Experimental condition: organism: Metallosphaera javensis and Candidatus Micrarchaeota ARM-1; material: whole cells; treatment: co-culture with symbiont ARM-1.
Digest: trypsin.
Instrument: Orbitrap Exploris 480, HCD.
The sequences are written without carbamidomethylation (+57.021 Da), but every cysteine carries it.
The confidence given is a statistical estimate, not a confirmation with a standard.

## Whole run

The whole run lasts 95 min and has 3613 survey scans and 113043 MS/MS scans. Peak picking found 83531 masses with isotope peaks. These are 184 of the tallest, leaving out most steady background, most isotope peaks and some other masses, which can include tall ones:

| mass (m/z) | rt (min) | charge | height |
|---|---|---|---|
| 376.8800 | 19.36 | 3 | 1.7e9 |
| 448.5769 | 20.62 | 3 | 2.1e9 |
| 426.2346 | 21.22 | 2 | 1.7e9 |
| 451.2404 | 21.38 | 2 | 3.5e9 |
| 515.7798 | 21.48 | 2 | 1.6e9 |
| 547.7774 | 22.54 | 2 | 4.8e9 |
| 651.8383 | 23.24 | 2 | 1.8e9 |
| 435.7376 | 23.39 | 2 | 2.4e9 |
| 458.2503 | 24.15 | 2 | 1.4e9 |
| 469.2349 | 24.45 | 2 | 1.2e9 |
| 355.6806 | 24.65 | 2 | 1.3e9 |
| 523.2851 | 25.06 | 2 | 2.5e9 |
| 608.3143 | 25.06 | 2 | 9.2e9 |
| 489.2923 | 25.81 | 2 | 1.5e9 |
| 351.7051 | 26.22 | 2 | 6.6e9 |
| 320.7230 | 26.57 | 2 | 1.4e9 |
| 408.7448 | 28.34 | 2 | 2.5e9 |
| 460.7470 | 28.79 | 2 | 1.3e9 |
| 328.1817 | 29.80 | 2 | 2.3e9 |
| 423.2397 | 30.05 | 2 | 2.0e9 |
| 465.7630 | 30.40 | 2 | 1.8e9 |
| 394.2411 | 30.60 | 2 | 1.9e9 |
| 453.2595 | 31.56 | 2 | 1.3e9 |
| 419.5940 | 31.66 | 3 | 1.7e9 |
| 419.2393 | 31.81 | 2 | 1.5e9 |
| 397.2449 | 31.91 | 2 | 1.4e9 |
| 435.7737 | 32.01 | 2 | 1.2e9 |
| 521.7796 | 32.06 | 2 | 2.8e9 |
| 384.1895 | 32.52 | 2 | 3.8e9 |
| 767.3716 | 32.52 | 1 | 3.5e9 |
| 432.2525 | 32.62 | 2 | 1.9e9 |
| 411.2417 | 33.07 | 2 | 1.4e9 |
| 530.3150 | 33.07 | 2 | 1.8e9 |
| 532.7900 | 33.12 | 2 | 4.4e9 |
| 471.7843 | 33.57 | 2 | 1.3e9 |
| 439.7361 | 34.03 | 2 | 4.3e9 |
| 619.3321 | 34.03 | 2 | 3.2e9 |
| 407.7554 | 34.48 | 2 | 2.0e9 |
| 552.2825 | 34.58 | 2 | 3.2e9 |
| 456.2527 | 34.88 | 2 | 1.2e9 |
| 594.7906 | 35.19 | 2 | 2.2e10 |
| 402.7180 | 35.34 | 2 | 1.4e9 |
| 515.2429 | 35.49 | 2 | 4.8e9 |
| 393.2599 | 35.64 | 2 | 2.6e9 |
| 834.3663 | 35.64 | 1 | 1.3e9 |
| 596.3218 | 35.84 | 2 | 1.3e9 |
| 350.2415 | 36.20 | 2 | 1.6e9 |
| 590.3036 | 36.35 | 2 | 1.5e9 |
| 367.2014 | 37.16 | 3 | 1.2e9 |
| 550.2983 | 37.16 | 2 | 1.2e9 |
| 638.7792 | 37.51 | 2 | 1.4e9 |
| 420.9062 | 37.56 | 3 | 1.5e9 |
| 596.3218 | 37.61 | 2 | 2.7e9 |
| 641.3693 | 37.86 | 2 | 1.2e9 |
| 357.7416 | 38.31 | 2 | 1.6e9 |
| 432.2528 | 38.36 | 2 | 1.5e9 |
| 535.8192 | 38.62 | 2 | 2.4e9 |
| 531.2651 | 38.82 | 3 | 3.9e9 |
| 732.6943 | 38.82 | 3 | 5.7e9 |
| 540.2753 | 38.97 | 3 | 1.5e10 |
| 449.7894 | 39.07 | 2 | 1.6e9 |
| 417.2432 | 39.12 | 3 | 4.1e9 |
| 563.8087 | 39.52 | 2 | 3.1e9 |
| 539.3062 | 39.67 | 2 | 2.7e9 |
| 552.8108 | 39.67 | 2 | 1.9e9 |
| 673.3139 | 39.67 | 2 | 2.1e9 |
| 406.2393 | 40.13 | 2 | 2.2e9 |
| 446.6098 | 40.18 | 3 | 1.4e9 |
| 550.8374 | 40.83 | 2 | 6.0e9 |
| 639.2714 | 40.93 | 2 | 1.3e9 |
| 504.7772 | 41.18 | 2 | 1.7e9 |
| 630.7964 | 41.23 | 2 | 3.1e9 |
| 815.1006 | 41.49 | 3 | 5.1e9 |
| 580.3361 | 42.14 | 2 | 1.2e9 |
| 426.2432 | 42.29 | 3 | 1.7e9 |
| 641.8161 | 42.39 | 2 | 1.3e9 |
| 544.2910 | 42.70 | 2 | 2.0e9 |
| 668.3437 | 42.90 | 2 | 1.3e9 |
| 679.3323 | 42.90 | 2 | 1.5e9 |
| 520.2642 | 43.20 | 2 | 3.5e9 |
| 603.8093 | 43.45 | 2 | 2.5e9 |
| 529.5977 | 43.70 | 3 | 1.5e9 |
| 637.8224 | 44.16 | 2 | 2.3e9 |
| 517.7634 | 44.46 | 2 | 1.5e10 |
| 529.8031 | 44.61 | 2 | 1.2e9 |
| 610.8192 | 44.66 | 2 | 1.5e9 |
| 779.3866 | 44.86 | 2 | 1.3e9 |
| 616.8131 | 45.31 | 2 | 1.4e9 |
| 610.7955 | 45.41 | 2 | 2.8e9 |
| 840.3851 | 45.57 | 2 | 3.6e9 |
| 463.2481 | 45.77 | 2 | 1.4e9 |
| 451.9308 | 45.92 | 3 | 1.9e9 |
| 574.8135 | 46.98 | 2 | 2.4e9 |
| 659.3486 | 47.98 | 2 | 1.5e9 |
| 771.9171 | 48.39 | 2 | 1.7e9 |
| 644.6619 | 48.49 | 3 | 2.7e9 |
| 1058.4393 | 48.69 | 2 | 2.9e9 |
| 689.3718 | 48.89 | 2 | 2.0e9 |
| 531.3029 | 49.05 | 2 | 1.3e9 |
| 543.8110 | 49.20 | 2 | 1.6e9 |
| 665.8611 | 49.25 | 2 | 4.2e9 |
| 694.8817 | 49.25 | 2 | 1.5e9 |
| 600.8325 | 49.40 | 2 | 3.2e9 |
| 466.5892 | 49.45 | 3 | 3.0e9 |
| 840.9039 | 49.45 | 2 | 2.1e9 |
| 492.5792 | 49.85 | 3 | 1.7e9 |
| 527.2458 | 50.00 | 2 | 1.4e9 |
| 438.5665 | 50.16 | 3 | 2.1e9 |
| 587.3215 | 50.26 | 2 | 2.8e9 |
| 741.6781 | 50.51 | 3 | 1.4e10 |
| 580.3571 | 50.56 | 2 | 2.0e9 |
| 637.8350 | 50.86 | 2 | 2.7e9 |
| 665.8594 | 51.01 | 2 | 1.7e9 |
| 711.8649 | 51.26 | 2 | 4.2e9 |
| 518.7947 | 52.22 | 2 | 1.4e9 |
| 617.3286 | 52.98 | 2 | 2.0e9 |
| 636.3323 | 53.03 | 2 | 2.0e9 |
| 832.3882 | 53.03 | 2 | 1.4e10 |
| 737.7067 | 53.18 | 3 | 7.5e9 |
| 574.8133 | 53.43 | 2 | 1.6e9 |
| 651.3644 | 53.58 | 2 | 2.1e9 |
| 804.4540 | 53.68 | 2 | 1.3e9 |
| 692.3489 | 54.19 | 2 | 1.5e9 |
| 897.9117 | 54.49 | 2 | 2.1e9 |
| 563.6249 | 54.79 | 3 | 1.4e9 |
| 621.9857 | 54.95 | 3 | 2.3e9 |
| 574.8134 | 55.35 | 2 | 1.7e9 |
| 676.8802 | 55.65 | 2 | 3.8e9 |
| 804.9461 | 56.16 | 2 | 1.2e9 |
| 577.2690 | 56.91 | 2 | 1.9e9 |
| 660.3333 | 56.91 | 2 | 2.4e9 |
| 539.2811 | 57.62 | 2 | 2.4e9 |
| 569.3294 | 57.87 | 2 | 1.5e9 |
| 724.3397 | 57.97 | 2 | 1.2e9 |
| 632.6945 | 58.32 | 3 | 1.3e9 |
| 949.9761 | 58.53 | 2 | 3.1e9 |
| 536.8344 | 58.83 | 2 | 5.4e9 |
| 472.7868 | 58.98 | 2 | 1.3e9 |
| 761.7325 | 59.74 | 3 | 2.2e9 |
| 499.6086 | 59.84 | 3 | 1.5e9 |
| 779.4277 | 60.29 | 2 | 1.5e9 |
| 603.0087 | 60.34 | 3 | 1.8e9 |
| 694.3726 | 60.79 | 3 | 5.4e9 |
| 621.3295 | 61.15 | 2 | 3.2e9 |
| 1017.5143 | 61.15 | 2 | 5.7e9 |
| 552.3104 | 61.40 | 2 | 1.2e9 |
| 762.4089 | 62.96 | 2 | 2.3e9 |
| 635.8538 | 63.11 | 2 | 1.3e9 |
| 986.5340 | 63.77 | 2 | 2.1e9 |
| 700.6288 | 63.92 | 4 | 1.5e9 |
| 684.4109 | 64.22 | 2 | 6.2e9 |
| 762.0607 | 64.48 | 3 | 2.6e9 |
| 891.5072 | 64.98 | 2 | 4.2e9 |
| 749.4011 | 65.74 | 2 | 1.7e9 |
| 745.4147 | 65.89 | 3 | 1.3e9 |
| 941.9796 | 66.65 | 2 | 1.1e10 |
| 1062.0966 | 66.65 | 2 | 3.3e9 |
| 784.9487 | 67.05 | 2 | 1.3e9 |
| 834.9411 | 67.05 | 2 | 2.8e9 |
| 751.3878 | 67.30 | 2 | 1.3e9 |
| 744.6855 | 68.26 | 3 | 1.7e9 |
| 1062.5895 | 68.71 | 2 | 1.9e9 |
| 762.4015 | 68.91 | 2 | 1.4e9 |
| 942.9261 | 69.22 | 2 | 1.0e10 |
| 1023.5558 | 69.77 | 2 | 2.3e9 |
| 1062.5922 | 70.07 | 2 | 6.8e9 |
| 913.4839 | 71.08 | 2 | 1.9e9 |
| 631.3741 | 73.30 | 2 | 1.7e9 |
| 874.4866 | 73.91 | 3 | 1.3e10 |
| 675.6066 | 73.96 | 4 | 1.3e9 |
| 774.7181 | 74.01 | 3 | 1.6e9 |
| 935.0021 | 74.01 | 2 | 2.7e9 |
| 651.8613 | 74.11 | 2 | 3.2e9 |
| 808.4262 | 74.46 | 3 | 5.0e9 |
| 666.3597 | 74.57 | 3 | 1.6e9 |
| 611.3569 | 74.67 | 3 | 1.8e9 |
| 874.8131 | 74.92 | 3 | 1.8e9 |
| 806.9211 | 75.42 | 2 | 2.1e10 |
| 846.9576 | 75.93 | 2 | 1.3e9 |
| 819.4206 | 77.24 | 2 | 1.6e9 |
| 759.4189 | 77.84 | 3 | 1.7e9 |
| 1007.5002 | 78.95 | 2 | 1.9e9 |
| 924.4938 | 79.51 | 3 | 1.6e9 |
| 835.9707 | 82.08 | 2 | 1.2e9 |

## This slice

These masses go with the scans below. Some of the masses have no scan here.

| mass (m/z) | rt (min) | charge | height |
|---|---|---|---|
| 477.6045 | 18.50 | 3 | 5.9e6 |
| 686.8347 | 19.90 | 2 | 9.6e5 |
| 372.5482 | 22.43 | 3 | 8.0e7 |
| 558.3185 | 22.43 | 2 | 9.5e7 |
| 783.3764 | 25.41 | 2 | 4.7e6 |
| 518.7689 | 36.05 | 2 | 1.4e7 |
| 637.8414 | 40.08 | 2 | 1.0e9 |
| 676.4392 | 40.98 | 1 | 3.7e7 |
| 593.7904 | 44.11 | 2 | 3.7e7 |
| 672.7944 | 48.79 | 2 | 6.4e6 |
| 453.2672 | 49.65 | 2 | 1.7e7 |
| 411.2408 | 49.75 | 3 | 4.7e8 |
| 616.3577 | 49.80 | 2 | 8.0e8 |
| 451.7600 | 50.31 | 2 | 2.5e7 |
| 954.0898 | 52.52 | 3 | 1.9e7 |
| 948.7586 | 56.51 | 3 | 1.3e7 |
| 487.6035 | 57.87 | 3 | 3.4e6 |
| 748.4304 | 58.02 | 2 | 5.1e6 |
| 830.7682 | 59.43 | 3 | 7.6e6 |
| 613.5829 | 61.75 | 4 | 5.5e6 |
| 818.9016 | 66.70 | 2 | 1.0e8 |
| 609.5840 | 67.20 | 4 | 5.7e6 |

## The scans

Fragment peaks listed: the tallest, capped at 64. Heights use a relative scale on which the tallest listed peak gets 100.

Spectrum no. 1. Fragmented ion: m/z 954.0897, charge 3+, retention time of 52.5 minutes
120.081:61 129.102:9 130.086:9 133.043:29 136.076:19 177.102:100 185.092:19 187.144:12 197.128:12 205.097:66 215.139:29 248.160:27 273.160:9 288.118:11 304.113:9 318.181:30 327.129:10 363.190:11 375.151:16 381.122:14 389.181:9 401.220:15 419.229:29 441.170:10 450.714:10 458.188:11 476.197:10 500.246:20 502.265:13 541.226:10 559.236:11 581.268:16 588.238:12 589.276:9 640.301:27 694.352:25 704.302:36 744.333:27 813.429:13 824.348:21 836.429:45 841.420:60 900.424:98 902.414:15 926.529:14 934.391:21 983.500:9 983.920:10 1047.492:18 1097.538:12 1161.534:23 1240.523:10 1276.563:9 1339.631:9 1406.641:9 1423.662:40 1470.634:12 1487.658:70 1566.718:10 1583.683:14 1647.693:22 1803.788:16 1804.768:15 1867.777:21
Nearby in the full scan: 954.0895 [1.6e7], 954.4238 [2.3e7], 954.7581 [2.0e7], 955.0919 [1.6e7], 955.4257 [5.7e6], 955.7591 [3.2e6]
Peak identities: none
Potential peptides: unassigned

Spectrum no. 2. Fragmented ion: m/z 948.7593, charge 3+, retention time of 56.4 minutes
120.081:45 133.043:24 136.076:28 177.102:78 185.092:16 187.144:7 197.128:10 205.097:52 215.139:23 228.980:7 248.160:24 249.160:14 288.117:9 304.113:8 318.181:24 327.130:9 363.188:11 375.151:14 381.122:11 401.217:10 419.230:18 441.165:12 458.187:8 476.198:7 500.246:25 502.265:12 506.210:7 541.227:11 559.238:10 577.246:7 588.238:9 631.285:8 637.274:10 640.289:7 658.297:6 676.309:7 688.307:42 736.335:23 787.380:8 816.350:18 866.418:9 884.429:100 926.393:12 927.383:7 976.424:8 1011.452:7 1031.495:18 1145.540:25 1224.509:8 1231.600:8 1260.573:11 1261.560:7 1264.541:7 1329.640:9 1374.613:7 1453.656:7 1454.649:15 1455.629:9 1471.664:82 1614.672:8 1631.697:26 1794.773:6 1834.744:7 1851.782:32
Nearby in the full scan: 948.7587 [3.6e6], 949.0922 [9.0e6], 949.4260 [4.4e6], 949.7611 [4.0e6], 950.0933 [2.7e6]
Peak identities: none
Potential peptides: unidentified

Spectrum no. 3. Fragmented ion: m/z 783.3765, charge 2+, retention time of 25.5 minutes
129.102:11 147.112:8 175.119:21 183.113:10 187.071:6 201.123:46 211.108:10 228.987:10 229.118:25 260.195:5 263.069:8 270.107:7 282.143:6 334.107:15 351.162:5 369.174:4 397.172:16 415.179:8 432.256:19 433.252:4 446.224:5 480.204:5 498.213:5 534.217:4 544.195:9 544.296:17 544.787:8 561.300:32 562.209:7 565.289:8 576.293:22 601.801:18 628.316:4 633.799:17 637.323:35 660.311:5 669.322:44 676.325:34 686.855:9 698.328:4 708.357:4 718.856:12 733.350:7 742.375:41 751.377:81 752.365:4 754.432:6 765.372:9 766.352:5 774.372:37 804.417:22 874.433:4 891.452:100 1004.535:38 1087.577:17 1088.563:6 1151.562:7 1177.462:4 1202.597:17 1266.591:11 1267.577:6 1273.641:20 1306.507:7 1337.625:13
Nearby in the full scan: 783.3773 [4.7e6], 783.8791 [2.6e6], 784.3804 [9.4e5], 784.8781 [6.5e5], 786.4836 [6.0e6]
Peak identities: 175.12 (y1 +R) | 432.26 (y4 +GTV) | 561.30 (y5 +E) | 676.33 (y6 +D) | 804.42 (y7 +K) | 891.45 (y8 +S) | 446.22 (y8^2) | 1004.54 (y9 +I) | 1151.56 (y10 +M(ox)) | 576.29 (y10^2) | 1266.59 (y11 +D) | 633.80 (y11^2) | 1337.63 (y12 +A) | 669.32 (y12^2) | 718.86 (y13^2 +V) | 229.12 (b2 +EV) | 415.18 (b4 +AD) | 562.21 (b5 +M(ox)) | 874.43 (y8-NH3) | 1087.58 (y10-CH4SO) | 1202.60 (y11-CH4SO) | 601.80 (y11-CH4SO^2) | 1273.64 (y12-CH4SO) | 637.32 (y12-CH4SO^2) | 660.31 (y12-H2O^2) | 686.86 (y13-CH4SO^2) | 211.11 (b2-H2O) | 282.14 (b3-H2O) | 397.17 (b4-H2O) | 201.12 (a2) | 751.38 (precursor-CH4SO^2) | 774.37 (precursor-H2O^2) | 187.07 (AD internal) | 263.07 (DM(ox) internal) | 334.11 (ADM(ox) internal)
Potential peptides: {"EVADM(ox)ISKDEGTVR": "high"}

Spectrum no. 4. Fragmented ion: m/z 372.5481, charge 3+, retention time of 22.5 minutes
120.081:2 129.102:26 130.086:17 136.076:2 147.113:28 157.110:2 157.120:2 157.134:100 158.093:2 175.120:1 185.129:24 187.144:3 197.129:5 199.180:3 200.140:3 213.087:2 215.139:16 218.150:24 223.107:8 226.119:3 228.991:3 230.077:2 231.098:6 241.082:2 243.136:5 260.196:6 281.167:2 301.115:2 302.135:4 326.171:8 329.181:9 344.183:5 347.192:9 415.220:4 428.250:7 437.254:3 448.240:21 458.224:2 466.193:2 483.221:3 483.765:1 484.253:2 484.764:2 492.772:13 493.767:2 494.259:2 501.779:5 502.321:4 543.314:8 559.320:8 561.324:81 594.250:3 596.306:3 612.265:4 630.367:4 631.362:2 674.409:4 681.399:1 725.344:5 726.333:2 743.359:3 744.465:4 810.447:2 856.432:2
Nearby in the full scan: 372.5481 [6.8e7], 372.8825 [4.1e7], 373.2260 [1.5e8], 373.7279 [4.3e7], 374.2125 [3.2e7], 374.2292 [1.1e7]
Peak identities: none
Potential peptides: no reliable match

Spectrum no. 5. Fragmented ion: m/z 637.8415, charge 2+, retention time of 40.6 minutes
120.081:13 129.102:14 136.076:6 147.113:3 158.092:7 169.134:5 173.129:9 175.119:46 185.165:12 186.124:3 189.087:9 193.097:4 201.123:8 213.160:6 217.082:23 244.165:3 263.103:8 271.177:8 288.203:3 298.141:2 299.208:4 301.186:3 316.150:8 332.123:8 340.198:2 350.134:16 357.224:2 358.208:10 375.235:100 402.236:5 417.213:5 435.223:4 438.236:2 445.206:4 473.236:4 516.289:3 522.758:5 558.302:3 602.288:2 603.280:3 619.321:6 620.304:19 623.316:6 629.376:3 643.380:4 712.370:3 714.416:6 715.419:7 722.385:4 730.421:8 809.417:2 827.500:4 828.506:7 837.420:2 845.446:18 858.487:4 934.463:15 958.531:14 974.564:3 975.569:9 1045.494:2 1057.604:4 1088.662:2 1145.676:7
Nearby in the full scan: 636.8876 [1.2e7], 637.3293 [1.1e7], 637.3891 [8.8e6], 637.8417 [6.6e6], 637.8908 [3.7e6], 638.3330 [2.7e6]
Peak identities: 147.11 (y1 +K) | 438.24 (y4 +FGS) | 623.32 (y7 +GGA) | 722.39 (y8 +V) | 934.46 (y10 +PD) | 213.16 (b2 +VI) | 129.10 (y1-H2O) | 1045.49 (y11-NH3) | 522.76 (y11-H2O^2) | 185.17 (a2) | 120.08 (imm F)
Potential peptides: {"VIQPDVGGAFGSK": "fairly high"}
Further peaks fit a co-eluting peptide: KGIFLAGAITGPK (2+, m/z 636.89): 186.12 (b2) | 244.17 (y2) | 299.21 (b3) | 301.19 (y3) | 402.24 (y4) | 643.38 (y7) | 714.42 (y8) | 827.50 (y9) | 974.56 (y10)

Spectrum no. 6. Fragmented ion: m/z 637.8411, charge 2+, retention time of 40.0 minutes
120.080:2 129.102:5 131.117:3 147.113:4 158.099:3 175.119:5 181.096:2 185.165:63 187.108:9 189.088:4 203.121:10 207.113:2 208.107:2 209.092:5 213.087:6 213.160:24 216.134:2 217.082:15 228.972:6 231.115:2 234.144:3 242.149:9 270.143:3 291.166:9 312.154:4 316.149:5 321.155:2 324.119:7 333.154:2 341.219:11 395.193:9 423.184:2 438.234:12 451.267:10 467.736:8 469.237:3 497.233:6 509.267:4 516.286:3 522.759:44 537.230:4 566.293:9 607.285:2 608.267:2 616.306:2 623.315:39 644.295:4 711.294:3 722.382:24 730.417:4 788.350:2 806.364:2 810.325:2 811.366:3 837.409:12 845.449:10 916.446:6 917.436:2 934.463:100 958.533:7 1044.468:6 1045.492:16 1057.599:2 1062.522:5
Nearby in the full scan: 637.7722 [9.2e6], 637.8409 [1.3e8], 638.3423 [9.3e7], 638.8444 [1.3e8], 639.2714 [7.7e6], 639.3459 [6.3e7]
The same precursor as scan 5. Shared peaks include scan 5's b2, y1, y4, y7, y8 and y10.
Peak identities: 147.11 (y1 +K) | 234.14 (y2 +S) | 291.17 (y3 +G) | 438.23 (y4 +F) | 509.27 (y5 +A) | 566.29 (y6 +G) | 623.32 (y7 +G) | 722.38 (y8 +V) | 837.41 (y9 +D) | 934.46 (y10 +P) | 467.74 (y10^2) | 1062.52 (y11 +Q) | 213.16 (b2 +VI) | 341.22 (b3 +Q) | 129.10 (y1-H2O) | 216.13 (y2-H2O) | 916.45 (y10-H2O) | 917.44 (y10-NH3) | 1045.49 (y11-NH3) | 522.76 (y11-H2O^2) | 185.17 (a2) | 213.09 (PD internal) | 242.15 (IQ internal) | 312.15 (PDV internal) | 333.15 (GGAF internal) | 497.23 (PDVGGA internal) | 120.08 (imm F)
Potential peptides: {"VIQPDVGGAFGSK": "high"}

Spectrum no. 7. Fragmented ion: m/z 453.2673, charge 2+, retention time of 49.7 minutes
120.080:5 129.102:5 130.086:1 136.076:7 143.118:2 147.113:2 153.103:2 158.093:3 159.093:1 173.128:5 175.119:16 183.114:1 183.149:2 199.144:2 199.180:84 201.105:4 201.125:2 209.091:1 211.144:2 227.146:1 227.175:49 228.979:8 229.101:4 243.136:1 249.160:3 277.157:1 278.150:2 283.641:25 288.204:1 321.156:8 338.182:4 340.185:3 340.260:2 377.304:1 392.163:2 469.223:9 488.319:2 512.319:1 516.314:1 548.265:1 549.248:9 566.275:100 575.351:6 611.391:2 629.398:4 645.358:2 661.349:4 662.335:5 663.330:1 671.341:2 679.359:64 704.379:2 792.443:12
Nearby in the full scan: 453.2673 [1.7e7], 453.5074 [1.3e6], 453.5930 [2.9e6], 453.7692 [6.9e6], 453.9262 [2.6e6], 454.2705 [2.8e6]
Peak identities: 175.12 (y1 +R) | 338.18 (y2 +Y) | 469.22 (y3 +M) | 566.28 (y4 +P) | 283.64 (y4^2) | 679.36 (y5 +L) | 340.19 (y5^2) | 792.44 (y6 +I) | 227.18 (b2 +LI) | 340.26 (b3 +L) | 158.09 (y1-NH3) | 321.16 (y2-NH3) | 548.27 (y4-H2O) | 549.25 (y4-NH3) | 662.34 (y5-NH3) | 199.18 (a2) | 183.15 (LP-CO internal) | 201.11 (PM-CO internal) | 211.14 (LP internal) | 229.10 (PM internal) | 392.16 (PMY internal) | 136.08 (imm Y)
Potential peptides: {"LILPMYR": "fairly high"}

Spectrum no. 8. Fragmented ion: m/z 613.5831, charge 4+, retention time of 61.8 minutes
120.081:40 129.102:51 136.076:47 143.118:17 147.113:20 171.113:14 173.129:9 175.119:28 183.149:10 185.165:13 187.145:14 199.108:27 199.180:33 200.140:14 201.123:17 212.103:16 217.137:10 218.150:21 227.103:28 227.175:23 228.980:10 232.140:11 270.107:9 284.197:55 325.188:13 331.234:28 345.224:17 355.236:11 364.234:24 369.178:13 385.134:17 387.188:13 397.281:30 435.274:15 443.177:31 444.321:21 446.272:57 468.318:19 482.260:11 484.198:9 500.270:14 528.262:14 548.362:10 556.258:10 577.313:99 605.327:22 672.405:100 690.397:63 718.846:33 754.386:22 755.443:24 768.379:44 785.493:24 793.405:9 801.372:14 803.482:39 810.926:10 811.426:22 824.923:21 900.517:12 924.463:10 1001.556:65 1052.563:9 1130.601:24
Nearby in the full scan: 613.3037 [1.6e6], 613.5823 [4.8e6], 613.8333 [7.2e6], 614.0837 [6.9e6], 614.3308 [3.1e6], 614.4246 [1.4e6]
Peak identities: 175.12 (y1 +R) | 232.14 (y2 +G) | 345.22 (y3 +L) | 446.27 (y4 +T) | 577.31 (y5 +M) | 690.40 (y6 +I) | 803.48 (y7 +L) | 227.18 (b2 +II) | 364.23 (b3 +H) | 435.27 (b4 +A) | 548.36 (b5 +I) | 924.46 (b8 +DNM(ox)) | 1052.56 (b9 +K) | 718.85 (b13^2) | 768.38 (b14^2 +V) | 824.92 (b15^2 +I) | 1130.60 (b21-NH3^2) | 199.18 (a2) | 270.11 (PGD internal) | 385.13 (PGDD internal)
Potential peptides: {"IIHAIDNM(ox)KPGDDVILIMTLGR": "high"}

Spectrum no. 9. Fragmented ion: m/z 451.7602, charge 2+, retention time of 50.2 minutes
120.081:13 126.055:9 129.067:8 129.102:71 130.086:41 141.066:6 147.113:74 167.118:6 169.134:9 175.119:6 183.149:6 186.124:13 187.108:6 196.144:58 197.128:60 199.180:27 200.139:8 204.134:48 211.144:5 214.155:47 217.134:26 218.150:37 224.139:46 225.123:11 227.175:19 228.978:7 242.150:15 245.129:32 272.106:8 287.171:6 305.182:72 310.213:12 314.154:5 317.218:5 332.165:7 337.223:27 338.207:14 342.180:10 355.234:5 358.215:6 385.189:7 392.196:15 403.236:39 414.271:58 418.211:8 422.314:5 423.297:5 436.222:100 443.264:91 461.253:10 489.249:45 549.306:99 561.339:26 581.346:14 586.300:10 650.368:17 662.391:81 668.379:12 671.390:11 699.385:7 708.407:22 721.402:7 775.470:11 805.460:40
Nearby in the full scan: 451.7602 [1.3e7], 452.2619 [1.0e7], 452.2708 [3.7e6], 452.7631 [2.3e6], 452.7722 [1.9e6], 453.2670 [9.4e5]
Peak identities: 147.11 (y1 +K) | 204.13 (y2 +G) | 317.22 (y3 +I) | 414.27 (y4 +P) | 561.34 (y5 +F) | 708.41 (y6 +F) | 805.46 (y7 +P) | 403.24 (y7^2) | 342.18 (b3 +PPF) | 489.25 (b4 +F) | 586.30 (b5 +P) | 699.39 (b6 +I) | 129.10 (y1-H2O) | 130.09 (y1-NH3) | 186.12 (y2-H2O) | 187.11 (y2-NH3) | 167.12 (a2) | 461.25 (a4) | 671.39 (a6) | 358.22 (FPI internal) | 392.20 (PFF internal) | 120.08 (imm F)
Potential peptides: {"PPFFPIGK": "high"}

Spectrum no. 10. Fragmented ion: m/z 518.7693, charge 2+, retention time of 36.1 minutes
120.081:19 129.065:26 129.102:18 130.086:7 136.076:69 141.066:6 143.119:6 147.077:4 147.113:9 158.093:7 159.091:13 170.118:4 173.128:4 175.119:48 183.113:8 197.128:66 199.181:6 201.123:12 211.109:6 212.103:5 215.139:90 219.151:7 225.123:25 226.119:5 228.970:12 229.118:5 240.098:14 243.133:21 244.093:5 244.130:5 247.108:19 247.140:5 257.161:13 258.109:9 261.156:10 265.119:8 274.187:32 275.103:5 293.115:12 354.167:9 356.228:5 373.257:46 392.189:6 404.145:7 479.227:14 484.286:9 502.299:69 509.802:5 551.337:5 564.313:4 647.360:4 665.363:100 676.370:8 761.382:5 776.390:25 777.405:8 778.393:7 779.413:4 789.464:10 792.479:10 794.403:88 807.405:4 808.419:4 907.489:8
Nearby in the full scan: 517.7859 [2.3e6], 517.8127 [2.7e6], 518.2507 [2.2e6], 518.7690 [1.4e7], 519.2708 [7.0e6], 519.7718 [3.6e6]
Peak identities: 175.12 (y1 +R) | 274.19 (y2 +V) | 373.26 (y3 +V) | 502.30 (y4 +E) | 665.36 (y5 +Y) | 794.40 (y6 +E) | 907.49 (y7 +L) | 243.13 (b2 +EL) | 158.09 (y1-NH3) | 257.16 (y2-NH3) | 356.23 (y3-NH3) | 484.29 (y4-H2O) | 776.39 (y6-H2O) | 225.12 (b2-H2O) | 354.17 (b3-H2O) | 215.14 (a2) | 201.12 (EV-CO internal) | 211.11 (EV-H2O internal) | 229.12 (EV internal) | 265.12 (EY-CO internal) | 275.10 (EY-H2O internal) | 293.12 (EY internal) | 136.08 (imm Y)
Potential peptides: {"ELEYEVVR": "high"}

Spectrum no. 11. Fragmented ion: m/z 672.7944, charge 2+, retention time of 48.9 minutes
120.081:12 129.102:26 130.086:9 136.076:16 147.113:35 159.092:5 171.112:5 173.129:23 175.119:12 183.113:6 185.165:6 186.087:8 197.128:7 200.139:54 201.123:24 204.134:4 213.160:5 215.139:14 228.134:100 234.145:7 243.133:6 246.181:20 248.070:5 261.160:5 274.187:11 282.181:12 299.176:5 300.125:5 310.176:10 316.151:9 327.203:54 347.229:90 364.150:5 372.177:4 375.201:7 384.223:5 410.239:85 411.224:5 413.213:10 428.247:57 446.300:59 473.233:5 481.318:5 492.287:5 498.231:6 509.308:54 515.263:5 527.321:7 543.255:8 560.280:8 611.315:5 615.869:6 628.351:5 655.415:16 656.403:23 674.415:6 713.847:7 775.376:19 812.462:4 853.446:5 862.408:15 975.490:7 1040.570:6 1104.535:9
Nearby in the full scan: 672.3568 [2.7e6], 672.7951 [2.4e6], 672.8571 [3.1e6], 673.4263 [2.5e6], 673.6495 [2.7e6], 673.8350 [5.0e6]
Peak identities: 147.11 (y1 +K) | 234.15 (y2 +S) | 347.23 (y3 +I) | 853.45 (y7) | 248.07 (b2 +SC) | 129.10 (y1-H2O) | 130.09 (y1-NH3) | 120.08 (imm F)
Potential peptides: {"SCDEFMVEISK": "fairly high"}

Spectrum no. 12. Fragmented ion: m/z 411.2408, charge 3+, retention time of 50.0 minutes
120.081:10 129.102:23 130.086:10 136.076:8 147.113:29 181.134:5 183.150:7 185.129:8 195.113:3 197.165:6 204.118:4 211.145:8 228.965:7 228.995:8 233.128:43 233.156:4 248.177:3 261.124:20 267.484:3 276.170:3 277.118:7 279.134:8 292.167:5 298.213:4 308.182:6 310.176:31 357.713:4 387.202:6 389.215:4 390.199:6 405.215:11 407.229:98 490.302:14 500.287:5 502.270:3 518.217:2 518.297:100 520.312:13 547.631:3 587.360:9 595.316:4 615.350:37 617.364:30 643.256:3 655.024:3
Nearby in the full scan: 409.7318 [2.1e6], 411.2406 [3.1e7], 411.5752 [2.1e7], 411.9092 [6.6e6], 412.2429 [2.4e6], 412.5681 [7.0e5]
Peak identities: 147.11 (y1 +K) | 310.18 (y2 +Y) | 407.23 (y3 +P) | 204.12 (y3^2) | 520.31 (y4 +L) | 617.36 (y5 +P) | 357.71 (y6^2 +P) | 276.17 (b2 +KF) | 405.22 (b3 +E) | 518.30 (b4 +L) | 615.35 (b5 +P) | 308.18 (b5^2) | 129.10 (y1-H2O) | 130.09 (y1-NH3) | 292.17 (y2-H2O) | 390.20 (y3-NH3) | 387.20 (b3-H2O) | 500.29 (b4-H2O) | 248.18 (a2) | 490.30 (a4) | 183.15 (LP-CO internal) | 195.11 (PP internal) | 211.15 (LP internal) | 233.13 (PY-CO internal) | 261.12 (PY internal) | 277.12 (FE internal) | 120.08 (imm F) | 136.08 (imm Y)
Potential peptides: {"KFELPPLPYK": "high"}

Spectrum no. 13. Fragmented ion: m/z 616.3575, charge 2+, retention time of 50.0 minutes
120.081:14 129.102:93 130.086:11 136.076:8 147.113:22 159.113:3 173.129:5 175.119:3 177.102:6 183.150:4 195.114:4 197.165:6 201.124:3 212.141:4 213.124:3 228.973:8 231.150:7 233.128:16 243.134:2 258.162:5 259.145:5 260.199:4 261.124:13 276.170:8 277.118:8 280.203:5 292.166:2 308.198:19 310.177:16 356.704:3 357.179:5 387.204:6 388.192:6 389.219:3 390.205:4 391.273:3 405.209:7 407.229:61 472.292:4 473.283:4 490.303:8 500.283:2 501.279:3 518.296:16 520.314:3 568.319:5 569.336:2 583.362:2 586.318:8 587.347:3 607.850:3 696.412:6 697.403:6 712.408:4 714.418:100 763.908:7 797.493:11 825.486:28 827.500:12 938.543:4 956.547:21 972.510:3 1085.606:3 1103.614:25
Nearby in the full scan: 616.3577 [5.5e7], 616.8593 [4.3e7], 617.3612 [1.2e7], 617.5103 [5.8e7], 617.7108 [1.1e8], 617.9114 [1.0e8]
The same neutral mass as scan 12, in a different charge state and at about the same time. Shared peaks include scan 12's b2, b3, b4, y1, y2, y3 and y4.
Peak identities: 147.11 (y1 +K) | 310.18 (y2 +Y) | 407.23 (y3 +P) | 520.31 (y4 +L) | 714.42 (y6 +PP) | 827.50 (y7 +L) | 956.55 (y8 +E) | 1103.61 (y9 +F) | 276.17 (b2 +KF) | 405.21 (b3 +E) | 518.30 (b4 +L) | 712.41 (b6 +PP) | 356.70 (b6^2) | 825.49 (b7 +L) | 1085.61 (b9 +PY) | 129.10 (y1-H2O) | 130.09 (y1-NH3) | 292.17 (y2-H2O) | 389.22 (y3-H2O) | 390.21 (y3-NH3) | 938.54 (y8-H2O) | 258.16 (b2-H2O) | 259.15 (b2-NH3) | 387.20 (b3-H2O) | 388.19 (b3-NH3) | 500.28 (b4-H2O) | 490.30 (a4) | 797.49 (a7) | 607.85 (precursor-NH3^2) | 195.11 (PP internal) | 233.13 (PY-CO internal) | 243.13 (EL internal) | 261.12 (PY internal) | 277.12 (FE internal) | 308.20 (LPP internal) | 120.08 (imm F) | 136.08 (imm Y)
Potential peptides: {"KFELPPLPYK": "high"}

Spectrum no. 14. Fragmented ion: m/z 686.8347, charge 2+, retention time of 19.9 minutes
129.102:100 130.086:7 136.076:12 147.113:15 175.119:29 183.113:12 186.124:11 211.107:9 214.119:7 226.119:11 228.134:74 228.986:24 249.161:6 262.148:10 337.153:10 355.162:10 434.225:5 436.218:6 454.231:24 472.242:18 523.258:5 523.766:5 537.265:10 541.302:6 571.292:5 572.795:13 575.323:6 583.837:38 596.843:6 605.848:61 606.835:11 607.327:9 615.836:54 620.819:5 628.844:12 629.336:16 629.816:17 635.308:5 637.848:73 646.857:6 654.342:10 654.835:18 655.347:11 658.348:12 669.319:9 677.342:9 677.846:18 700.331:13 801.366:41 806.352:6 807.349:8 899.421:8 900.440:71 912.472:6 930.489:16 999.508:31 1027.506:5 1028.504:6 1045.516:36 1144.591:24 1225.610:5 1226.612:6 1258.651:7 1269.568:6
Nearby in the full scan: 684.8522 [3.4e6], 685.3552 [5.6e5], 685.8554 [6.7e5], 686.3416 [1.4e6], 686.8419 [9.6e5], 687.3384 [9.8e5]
Peak identities: 175.12 (y1 +R) | 262.15 (y2 +S) | 436.22 (y4 +SS) | 537.27 (y5 +T) | 700.33 (y6 +Y) | 801.37 (y7 +T) | 900.44 (y8 +V) | 999.51 (y9 +V) | 472.24 (b4) | 1225.61 (y11-NH3) | 355.16 (b3-H2O) | 454.23 (b4-H2O) | 654.34 (b6-H2O) | 677.34 (precursor-H2O^2) | 136.08 (imm Y) | 655.35 (b6-H2O iso1) | 677.85 (precursor-H2O^2 iso1) | 1226.61 (y11-NH3 iso1)
Potential peptides: {"EDKVVTYTSSSR at M+1": "fairly high"}

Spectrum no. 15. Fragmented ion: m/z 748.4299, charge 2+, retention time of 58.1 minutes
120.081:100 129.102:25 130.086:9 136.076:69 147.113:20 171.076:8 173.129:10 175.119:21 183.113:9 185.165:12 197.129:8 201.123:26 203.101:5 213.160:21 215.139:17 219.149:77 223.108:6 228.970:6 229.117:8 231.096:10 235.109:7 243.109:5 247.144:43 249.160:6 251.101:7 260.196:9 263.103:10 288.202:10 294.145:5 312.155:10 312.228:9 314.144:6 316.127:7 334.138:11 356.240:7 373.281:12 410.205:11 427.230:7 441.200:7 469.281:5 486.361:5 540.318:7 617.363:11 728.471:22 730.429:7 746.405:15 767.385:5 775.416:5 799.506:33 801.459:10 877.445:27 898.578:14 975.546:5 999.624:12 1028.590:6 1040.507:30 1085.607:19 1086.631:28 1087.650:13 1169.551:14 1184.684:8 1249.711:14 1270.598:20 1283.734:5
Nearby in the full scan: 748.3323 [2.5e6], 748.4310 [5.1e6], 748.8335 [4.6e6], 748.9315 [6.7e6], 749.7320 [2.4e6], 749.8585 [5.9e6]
Peak identities: 147.11 (y1 +K) | 260.20 (y2 +I) | 373.28 (y3 +L) | 486.36 (y4 +I) | 728.47 (y7 +GNA) | 799.51 (y8 +A) | 898.58 (y9 +V) | 999.62 (y10 +T) | 1086.63 (y11 +S) | 1249.71 (y12 +Y) | 247.14 (b2 +FV) | 410.21 (b3 +Y) | 129.10 (y1-H2O) | 130.09 (y1-NH3) | 219.15 (a2) | 173.13 (TV-CO internal) | 183.11 (TV-H2O internal) | 201.12 (TV internal) | 223.11 (YS-CO internal) | 243.11 (AGN internal) | 251.10 (YS internal) | 314.14 (AGNA internal) | 120.08 (imm F) | 136.08 (imm Y)
Potential peptides: {"FVYSTVAGNAILIK": "high"}

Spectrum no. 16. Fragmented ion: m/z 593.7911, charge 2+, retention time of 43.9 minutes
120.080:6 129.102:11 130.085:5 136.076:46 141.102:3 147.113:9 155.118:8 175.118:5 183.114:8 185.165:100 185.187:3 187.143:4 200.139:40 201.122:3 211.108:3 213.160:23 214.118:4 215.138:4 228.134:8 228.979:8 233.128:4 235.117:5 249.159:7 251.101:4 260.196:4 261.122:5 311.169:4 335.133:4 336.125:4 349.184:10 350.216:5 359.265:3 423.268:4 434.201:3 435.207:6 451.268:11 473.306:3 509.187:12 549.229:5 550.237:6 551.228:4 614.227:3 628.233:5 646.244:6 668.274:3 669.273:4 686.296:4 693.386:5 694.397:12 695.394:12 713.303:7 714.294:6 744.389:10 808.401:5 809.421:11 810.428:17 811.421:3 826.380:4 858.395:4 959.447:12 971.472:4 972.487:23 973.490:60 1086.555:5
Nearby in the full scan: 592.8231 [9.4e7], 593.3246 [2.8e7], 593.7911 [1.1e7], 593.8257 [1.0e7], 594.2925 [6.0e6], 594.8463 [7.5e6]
Peak identities: 509.19 (y4) | 646.24 (y5 +H) | 858.40 (y7 +LV) | 959.45 (y8 +T) | 228.13 (b2 +NL) | 628.23 (y5-H2O) | 211.11 (b2-NH3) | 311.17 (b3-H2O) | 200.14 (a2) | 350.22 (LVH internal) | 451.27 (TLVH internal) | 136.08 (imm Y)
Potential peptides: {"NLTLVHPYDD": "low"}

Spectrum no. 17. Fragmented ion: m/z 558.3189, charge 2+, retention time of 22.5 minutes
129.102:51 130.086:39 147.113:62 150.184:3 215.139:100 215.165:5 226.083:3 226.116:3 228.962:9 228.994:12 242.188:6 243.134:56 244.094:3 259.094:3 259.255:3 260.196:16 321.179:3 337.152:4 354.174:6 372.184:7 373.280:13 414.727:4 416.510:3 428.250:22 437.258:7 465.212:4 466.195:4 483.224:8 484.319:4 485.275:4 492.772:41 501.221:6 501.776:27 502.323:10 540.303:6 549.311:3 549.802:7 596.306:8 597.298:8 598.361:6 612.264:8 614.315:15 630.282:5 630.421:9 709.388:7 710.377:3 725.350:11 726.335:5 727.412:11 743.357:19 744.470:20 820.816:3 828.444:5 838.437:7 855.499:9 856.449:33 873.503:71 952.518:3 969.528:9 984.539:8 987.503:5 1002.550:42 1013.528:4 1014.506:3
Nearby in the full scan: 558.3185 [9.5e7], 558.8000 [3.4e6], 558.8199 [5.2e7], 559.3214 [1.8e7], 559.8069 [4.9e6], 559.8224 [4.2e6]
Peak identities: none
Potential peptides: no reliable match

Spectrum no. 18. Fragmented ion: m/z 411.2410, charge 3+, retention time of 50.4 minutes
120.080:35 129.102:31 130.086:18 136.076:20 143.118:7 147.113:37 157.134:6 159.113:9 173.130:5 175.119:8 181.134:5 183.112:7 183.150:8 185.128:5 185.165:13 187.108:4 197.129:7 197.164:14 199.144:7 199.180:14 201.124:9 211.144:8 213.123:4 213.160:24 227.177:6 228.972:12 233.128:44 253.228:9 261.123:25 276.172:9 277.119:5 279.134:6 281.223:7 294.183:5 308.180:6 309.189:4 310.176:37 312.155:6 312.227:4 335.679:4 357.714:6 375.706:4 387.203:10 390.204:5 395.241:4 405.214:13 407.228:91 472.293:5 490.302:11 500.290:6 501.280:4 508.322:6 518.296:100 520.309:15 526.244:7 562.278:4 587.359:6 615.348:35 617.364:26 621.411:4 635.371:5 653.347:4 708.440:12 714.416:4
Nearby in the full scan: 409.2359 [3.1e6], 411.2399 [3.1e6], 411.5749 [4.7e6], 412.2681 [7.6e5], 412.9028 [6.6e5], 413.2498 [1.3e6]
Same precursor as scan 12 and at about the same time. Shared peaks include scan 12's b5, b5^2, y1, y2, y3, y4, y5 and y6^2.
Peak identities: 147.11 (y1 +K) | 310.18 (y2 +Y) | 407.23 (y3 +P) | 520.31 (y4 +L) | 617.36 (y5 +P) | 309.19 (y5^2) | 714.42 (y6 +P) | 357.71 (y6^2) | 276.17 (b2 +KF) | 405.21 (b3 +E) | 518.30 (b4 +L) | 615.35 (b5 +P) | 308.18 (b5^2) | 129.10 (y1-H2O) | 130.09 (y1-NH3) | 390.20 (y3-NH3) | 387.20 (b3-H2O) | 500.29 (b4-H2O) | 501.28 (b4-NH3) | 490.30 (a4) | 587.36 (a5) | 183.15 (LP-CO internal) | 211.14 (LP internal) | 233.13 (PY-CO internal) | 261.12 (PY internal) | 277.12 (FE internal) | 120.08 (imm F) | 136.08 (imm Y)
Potential peptides: {"KFELPPLPYK": "high"}

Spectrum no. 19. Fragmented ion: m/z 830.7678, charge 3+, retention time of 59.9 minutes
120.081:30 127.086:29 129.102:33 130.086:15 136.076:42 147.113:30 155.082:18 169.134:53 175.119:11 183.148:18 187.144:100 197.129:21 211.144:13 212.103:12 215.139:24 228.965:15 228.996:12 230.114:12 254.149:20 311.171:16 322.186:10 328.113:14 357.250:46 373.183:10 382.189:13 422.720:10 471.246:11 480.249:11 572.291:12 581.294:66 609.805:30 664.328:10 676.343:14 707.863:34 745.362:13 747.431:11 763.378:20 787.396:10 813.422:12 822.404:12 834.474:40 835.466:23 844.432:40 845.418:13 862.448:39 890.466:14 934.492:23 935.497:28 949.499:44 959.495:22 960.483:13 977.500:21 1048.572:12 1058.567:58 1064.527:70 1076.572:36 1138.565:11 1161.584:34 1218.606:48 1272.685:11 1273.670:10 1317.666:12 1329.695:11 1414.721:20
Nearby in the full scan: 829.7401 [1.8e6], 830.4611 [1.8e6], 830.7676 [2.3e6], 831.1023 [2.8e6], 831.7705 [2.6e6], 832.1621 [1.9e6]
Peak identities: none
Potential peptides: unassigned

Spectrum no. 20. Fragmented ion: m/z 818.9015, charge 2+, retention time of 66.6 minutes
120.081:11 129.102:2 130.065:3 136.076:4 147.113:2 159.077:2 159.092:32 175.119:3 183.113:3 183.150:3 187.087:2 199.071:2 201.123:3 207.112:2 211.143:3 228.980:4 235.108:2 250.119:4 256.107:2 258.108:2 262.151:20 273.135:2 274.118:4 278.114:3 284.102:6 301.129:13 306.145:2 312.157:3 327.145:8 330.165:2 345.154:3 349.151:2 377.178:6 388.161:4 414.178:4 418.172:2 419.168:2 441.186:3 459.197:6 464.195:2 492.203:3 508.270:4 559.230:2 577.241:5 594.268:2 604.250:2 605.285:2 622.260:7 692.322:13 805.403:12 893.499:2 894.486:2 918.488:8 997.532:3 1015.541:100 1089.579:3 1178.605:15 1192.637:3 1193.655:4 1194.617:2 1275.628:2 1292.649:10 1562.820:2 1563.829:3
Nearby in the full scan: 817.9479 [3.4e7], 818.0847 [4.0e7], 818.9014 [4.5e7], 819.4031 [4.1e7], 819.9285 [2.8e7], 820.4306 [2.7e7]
Peak identities: 175.12 (y1 +R) | 262.15 (y2 +S) | 377.18 (y3 +D) | 492.20 (y4 +D) | 605.29 (y5 +L) | 692.32 (y6 +S) | 805.40 (y7 +L) | 918.49 (y8 +I) | 1015.54 (y9 +P) | 508.27 (y9^2) | 1178.61 (y10 +Y) | 1292.65 (y11 +N) | 345.15 (b3 +AAW(ox)) | 459.20 (b4 +N) | 622.26 (b5 +Y) | 997.53 (y9-H2O) | 1275.63 (y11-NH3) | 327.15 (b3-H2O) | 441.19 (b4-H2O) | 604.25 (b5-H2O) | 594.27 (a5) | 183.11 (LS-H2O internal) | 183.15 (PI-CO internal) | 201.12 (LS internal) | 211.14 (PI internal) | 250.12 (NY-CO internal) | 274.12 (AW(ox) internal) | 278.11 (NY internal) | 388.16 (AW(ox)N internal) | 577.24 (W(ox)NYP internal) | 136.08 (imm Y) | 159.09 (imm W)
Potential peptides: {"AAW(ox)NYPILSLDDSR": "medium"}

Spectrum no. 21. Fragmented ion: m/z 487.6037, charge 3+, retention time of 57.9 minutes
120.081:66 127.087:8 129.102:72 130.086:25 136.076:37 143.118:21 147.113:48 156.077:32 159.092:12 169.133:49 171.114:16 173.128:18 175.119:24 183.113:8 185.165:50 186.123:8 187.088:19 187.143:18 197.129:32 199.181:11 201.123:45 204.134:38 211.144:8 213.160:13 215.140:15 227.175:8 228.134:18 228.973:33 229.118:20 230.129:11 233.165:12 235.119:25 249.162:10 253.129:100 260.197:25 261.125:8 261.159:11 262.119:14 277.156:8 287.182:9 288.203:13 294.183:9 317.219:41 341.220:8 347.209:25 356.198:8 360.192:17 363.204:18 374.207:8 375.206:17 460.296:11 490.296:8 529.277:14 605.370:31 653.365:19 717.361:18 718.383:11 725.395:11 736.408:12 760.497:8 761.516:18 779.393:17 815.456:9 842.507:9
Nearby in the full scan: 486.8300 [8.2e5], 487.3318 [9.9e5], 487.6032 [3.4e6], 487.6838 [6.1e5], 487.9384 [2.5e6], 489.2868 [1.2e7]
Peak identities: 156.08 (y1 +H) | 253.13 (y2 +P) | 529.28 (y4 +YL) | 725.40 (y6 +PV) | 363.20 (y6^2) | 605.37 (b5) | 736.41 (b6 +M) | 653.37 (b11^2) | 235.12 (y2-H2O) | 294.18 (b5-H2O^2) | 360.19 (b6-NH3^2) | 815.46 (b7-H2O) | 374.21 (YLP internal) | 136.08 (imm Y)
Potential peptides: {"KYISLMPVYLPH": "medium"}

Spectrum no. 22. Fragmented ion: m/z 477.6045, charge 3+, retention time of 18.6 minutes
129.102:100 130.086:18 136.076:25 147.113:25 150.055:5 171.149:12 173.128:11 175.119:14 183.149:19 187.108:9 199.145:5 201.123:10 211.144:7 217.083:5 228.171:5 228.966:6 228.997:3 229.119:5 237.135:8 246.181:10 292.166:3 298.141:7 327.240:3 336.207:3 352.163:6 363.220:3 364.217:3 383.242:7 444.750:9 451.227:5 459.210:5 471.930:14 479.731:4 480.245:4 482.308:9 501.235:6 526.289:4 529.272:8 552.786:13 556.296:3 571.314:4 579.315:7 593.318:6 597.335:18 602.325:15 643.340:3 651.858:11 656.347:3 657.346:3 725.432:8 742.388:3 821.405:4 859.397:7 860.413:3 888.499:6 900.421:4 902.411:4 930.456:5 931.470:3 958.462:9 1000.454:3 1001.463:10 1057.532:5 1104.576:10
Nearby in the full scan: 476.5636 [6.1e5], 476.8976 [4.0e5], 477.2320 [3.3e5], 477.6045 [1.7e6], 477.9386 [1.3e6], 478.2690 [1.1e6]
Peak identities: 147.11 (y1 +K) | 246.18 (y2 +V) | 383.24 (y3 +H) | 482.31 (y4 +V) | 597.34 (y5 +D) | 725.43 (y6 +K) | 363.22 (y6^2) | 888.50 (y7 +Y) | 444.75 (y7^2) | 1104.58 (y9 +SE) | 552.79 (y9^2) | 602.33 (y10^2 +V) | 651.86 (y11^2 +V) | 228.17 (b2 +KV) | 327.24 (b3 +V) | 593.32 (b10^2) | 129.10 (y1-H2O) | 130.09 (y1-NH3) | 579.32 (y5-H2O) | 643.34 (y11-NH3^2) | 211.14 (b2-NH3) | 526.29 (b5-NH3) | 471.93 (precursor-NH3^3) | 171.15 (VV-CO internal) | 187.11 (VS internal) | 199.15 (VV internal) | 217.08 (SE internal) | 237.14 (VH internal) | 292.17 (YK internal) | 352.16 (DVH internal) | 136.08 (imm Y)
Potential peptides: {"KVVSEYKDVHVK": "medium"}

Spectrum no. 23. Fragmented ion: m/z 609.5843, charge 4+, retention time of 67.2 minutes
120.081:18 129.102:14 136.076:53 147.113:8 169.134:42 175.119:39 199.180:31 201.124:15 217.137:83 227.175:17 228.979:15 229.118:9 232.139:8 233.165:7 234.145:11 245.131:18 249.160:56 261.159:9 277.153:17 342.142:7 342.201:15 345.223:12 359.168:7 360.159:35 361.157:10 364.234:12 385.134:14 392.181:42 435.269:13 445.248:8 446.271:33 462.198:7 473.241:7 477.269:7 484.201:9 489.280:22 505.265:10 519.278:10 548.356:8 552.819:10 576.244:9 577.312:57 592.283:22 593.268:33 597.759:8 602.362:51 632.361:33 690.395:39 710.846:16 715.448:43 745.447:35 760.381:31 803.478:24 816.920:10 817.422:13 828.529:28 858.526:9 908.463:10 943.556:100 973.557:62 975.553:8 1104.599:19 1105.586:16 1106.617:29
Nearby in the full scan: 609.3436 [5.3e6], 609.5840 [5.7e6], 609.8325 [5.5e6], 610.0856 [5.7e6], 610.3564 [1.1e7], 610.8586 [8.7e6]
Against scan 8, this peptide measures about 16.00 Da lighter. The peaks in common include that scan's b5, y1, y2, y3, y4, y5, y6 and y7. Moved by the same mass, divided by the ion's charge: that scan's b8 to 908.46, b13^2 to 710.85, b14^2 to 760.38, b15^2 to 816.92.
Peak identities: 175.12 (y1 +R) | 232.14 (y2 +G) | 345.22 (y3 +L) | 446.27 (y4 +T) | 577.31 (y5 +M) | 690.40 (y6 +I) | 803.48 (y7 +L) | 227.18 (b2 +II) | 364.23 (b3 +H) | 435.27 (b4 +A) | 548.36 (b5 +I) | 908.46 (b8 +DNM) | 710.85 (b13^2) | 760.38 (b14^2 +V) | 816.92 (b15^2 +I) | 199.18 (a2) | 385.13 (PGDD internal) | 484.20 (PGDDV internal) | 817.42 (b15^2 iso1)
Potential peptides: {"IIHAIDNMKPGDDVILIMTLGR": "high"}
Further peaks fit a co-eluting peptide: IMDIIIDAVSK (2+, m/z 609.34): 147.11 (y1) | 234.15 (y2) | 245.13 (b2) | 360.16 (b3) | 473.24 (b4) | 519.28 (y5) | 632.36 (y6) | 745.45 (y7) | 858.53 (y8) | 973.56 (y9) | 1104.60 (y10)

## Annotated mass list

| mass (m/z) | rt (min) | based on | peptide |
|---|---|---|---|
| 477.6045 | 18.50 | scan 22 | KVVSEYKDVHVK (uncertain) |
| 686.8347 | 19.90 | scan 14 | EDKVVTYTSSSR at M+1 |
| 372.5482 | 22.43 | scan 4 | unlabelled |
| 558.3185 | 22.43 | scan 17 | unlabelled |
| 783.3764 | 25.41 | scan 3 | EVADM(ox)ISKDEGTVR |
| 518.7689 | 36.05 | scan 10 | ELEYEVVR |
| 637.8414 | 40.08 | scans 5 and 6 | VIQPDVGGAFGSK |
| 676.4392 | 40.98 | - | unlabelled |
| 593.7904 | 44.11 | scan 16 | NLTLVHPYDD (uncertain) |
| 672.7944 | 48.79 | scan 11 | SCDEFMVEISK |
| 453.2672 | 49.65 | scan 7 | LILPMYR |
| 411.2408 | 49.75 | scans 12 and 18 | KFELPPLPYK |
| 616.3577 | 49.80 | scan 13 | KFELPPLPYK |
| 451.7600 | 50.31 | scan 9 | PPFFPIGK |
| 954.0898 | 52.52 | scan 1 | unlabelled |
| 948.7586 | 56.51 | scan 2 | unlabelled |
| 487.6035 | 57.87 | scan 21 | KYISLMPVYLPH (uncertain) |
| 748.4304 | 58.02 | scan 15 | FVYSTVAGNAILIK |
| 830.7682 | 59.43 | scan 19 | unlabelled |
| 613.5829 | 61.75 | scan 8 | IIHAIDNM(ox)KPGDDVILIMTLGR |
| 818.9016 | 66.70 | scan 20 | AAW(ox)NYPILSLDDSR (uncertain) |
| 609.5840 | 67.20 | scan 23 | IIHAIDNMKPGDDVILIMTLGR |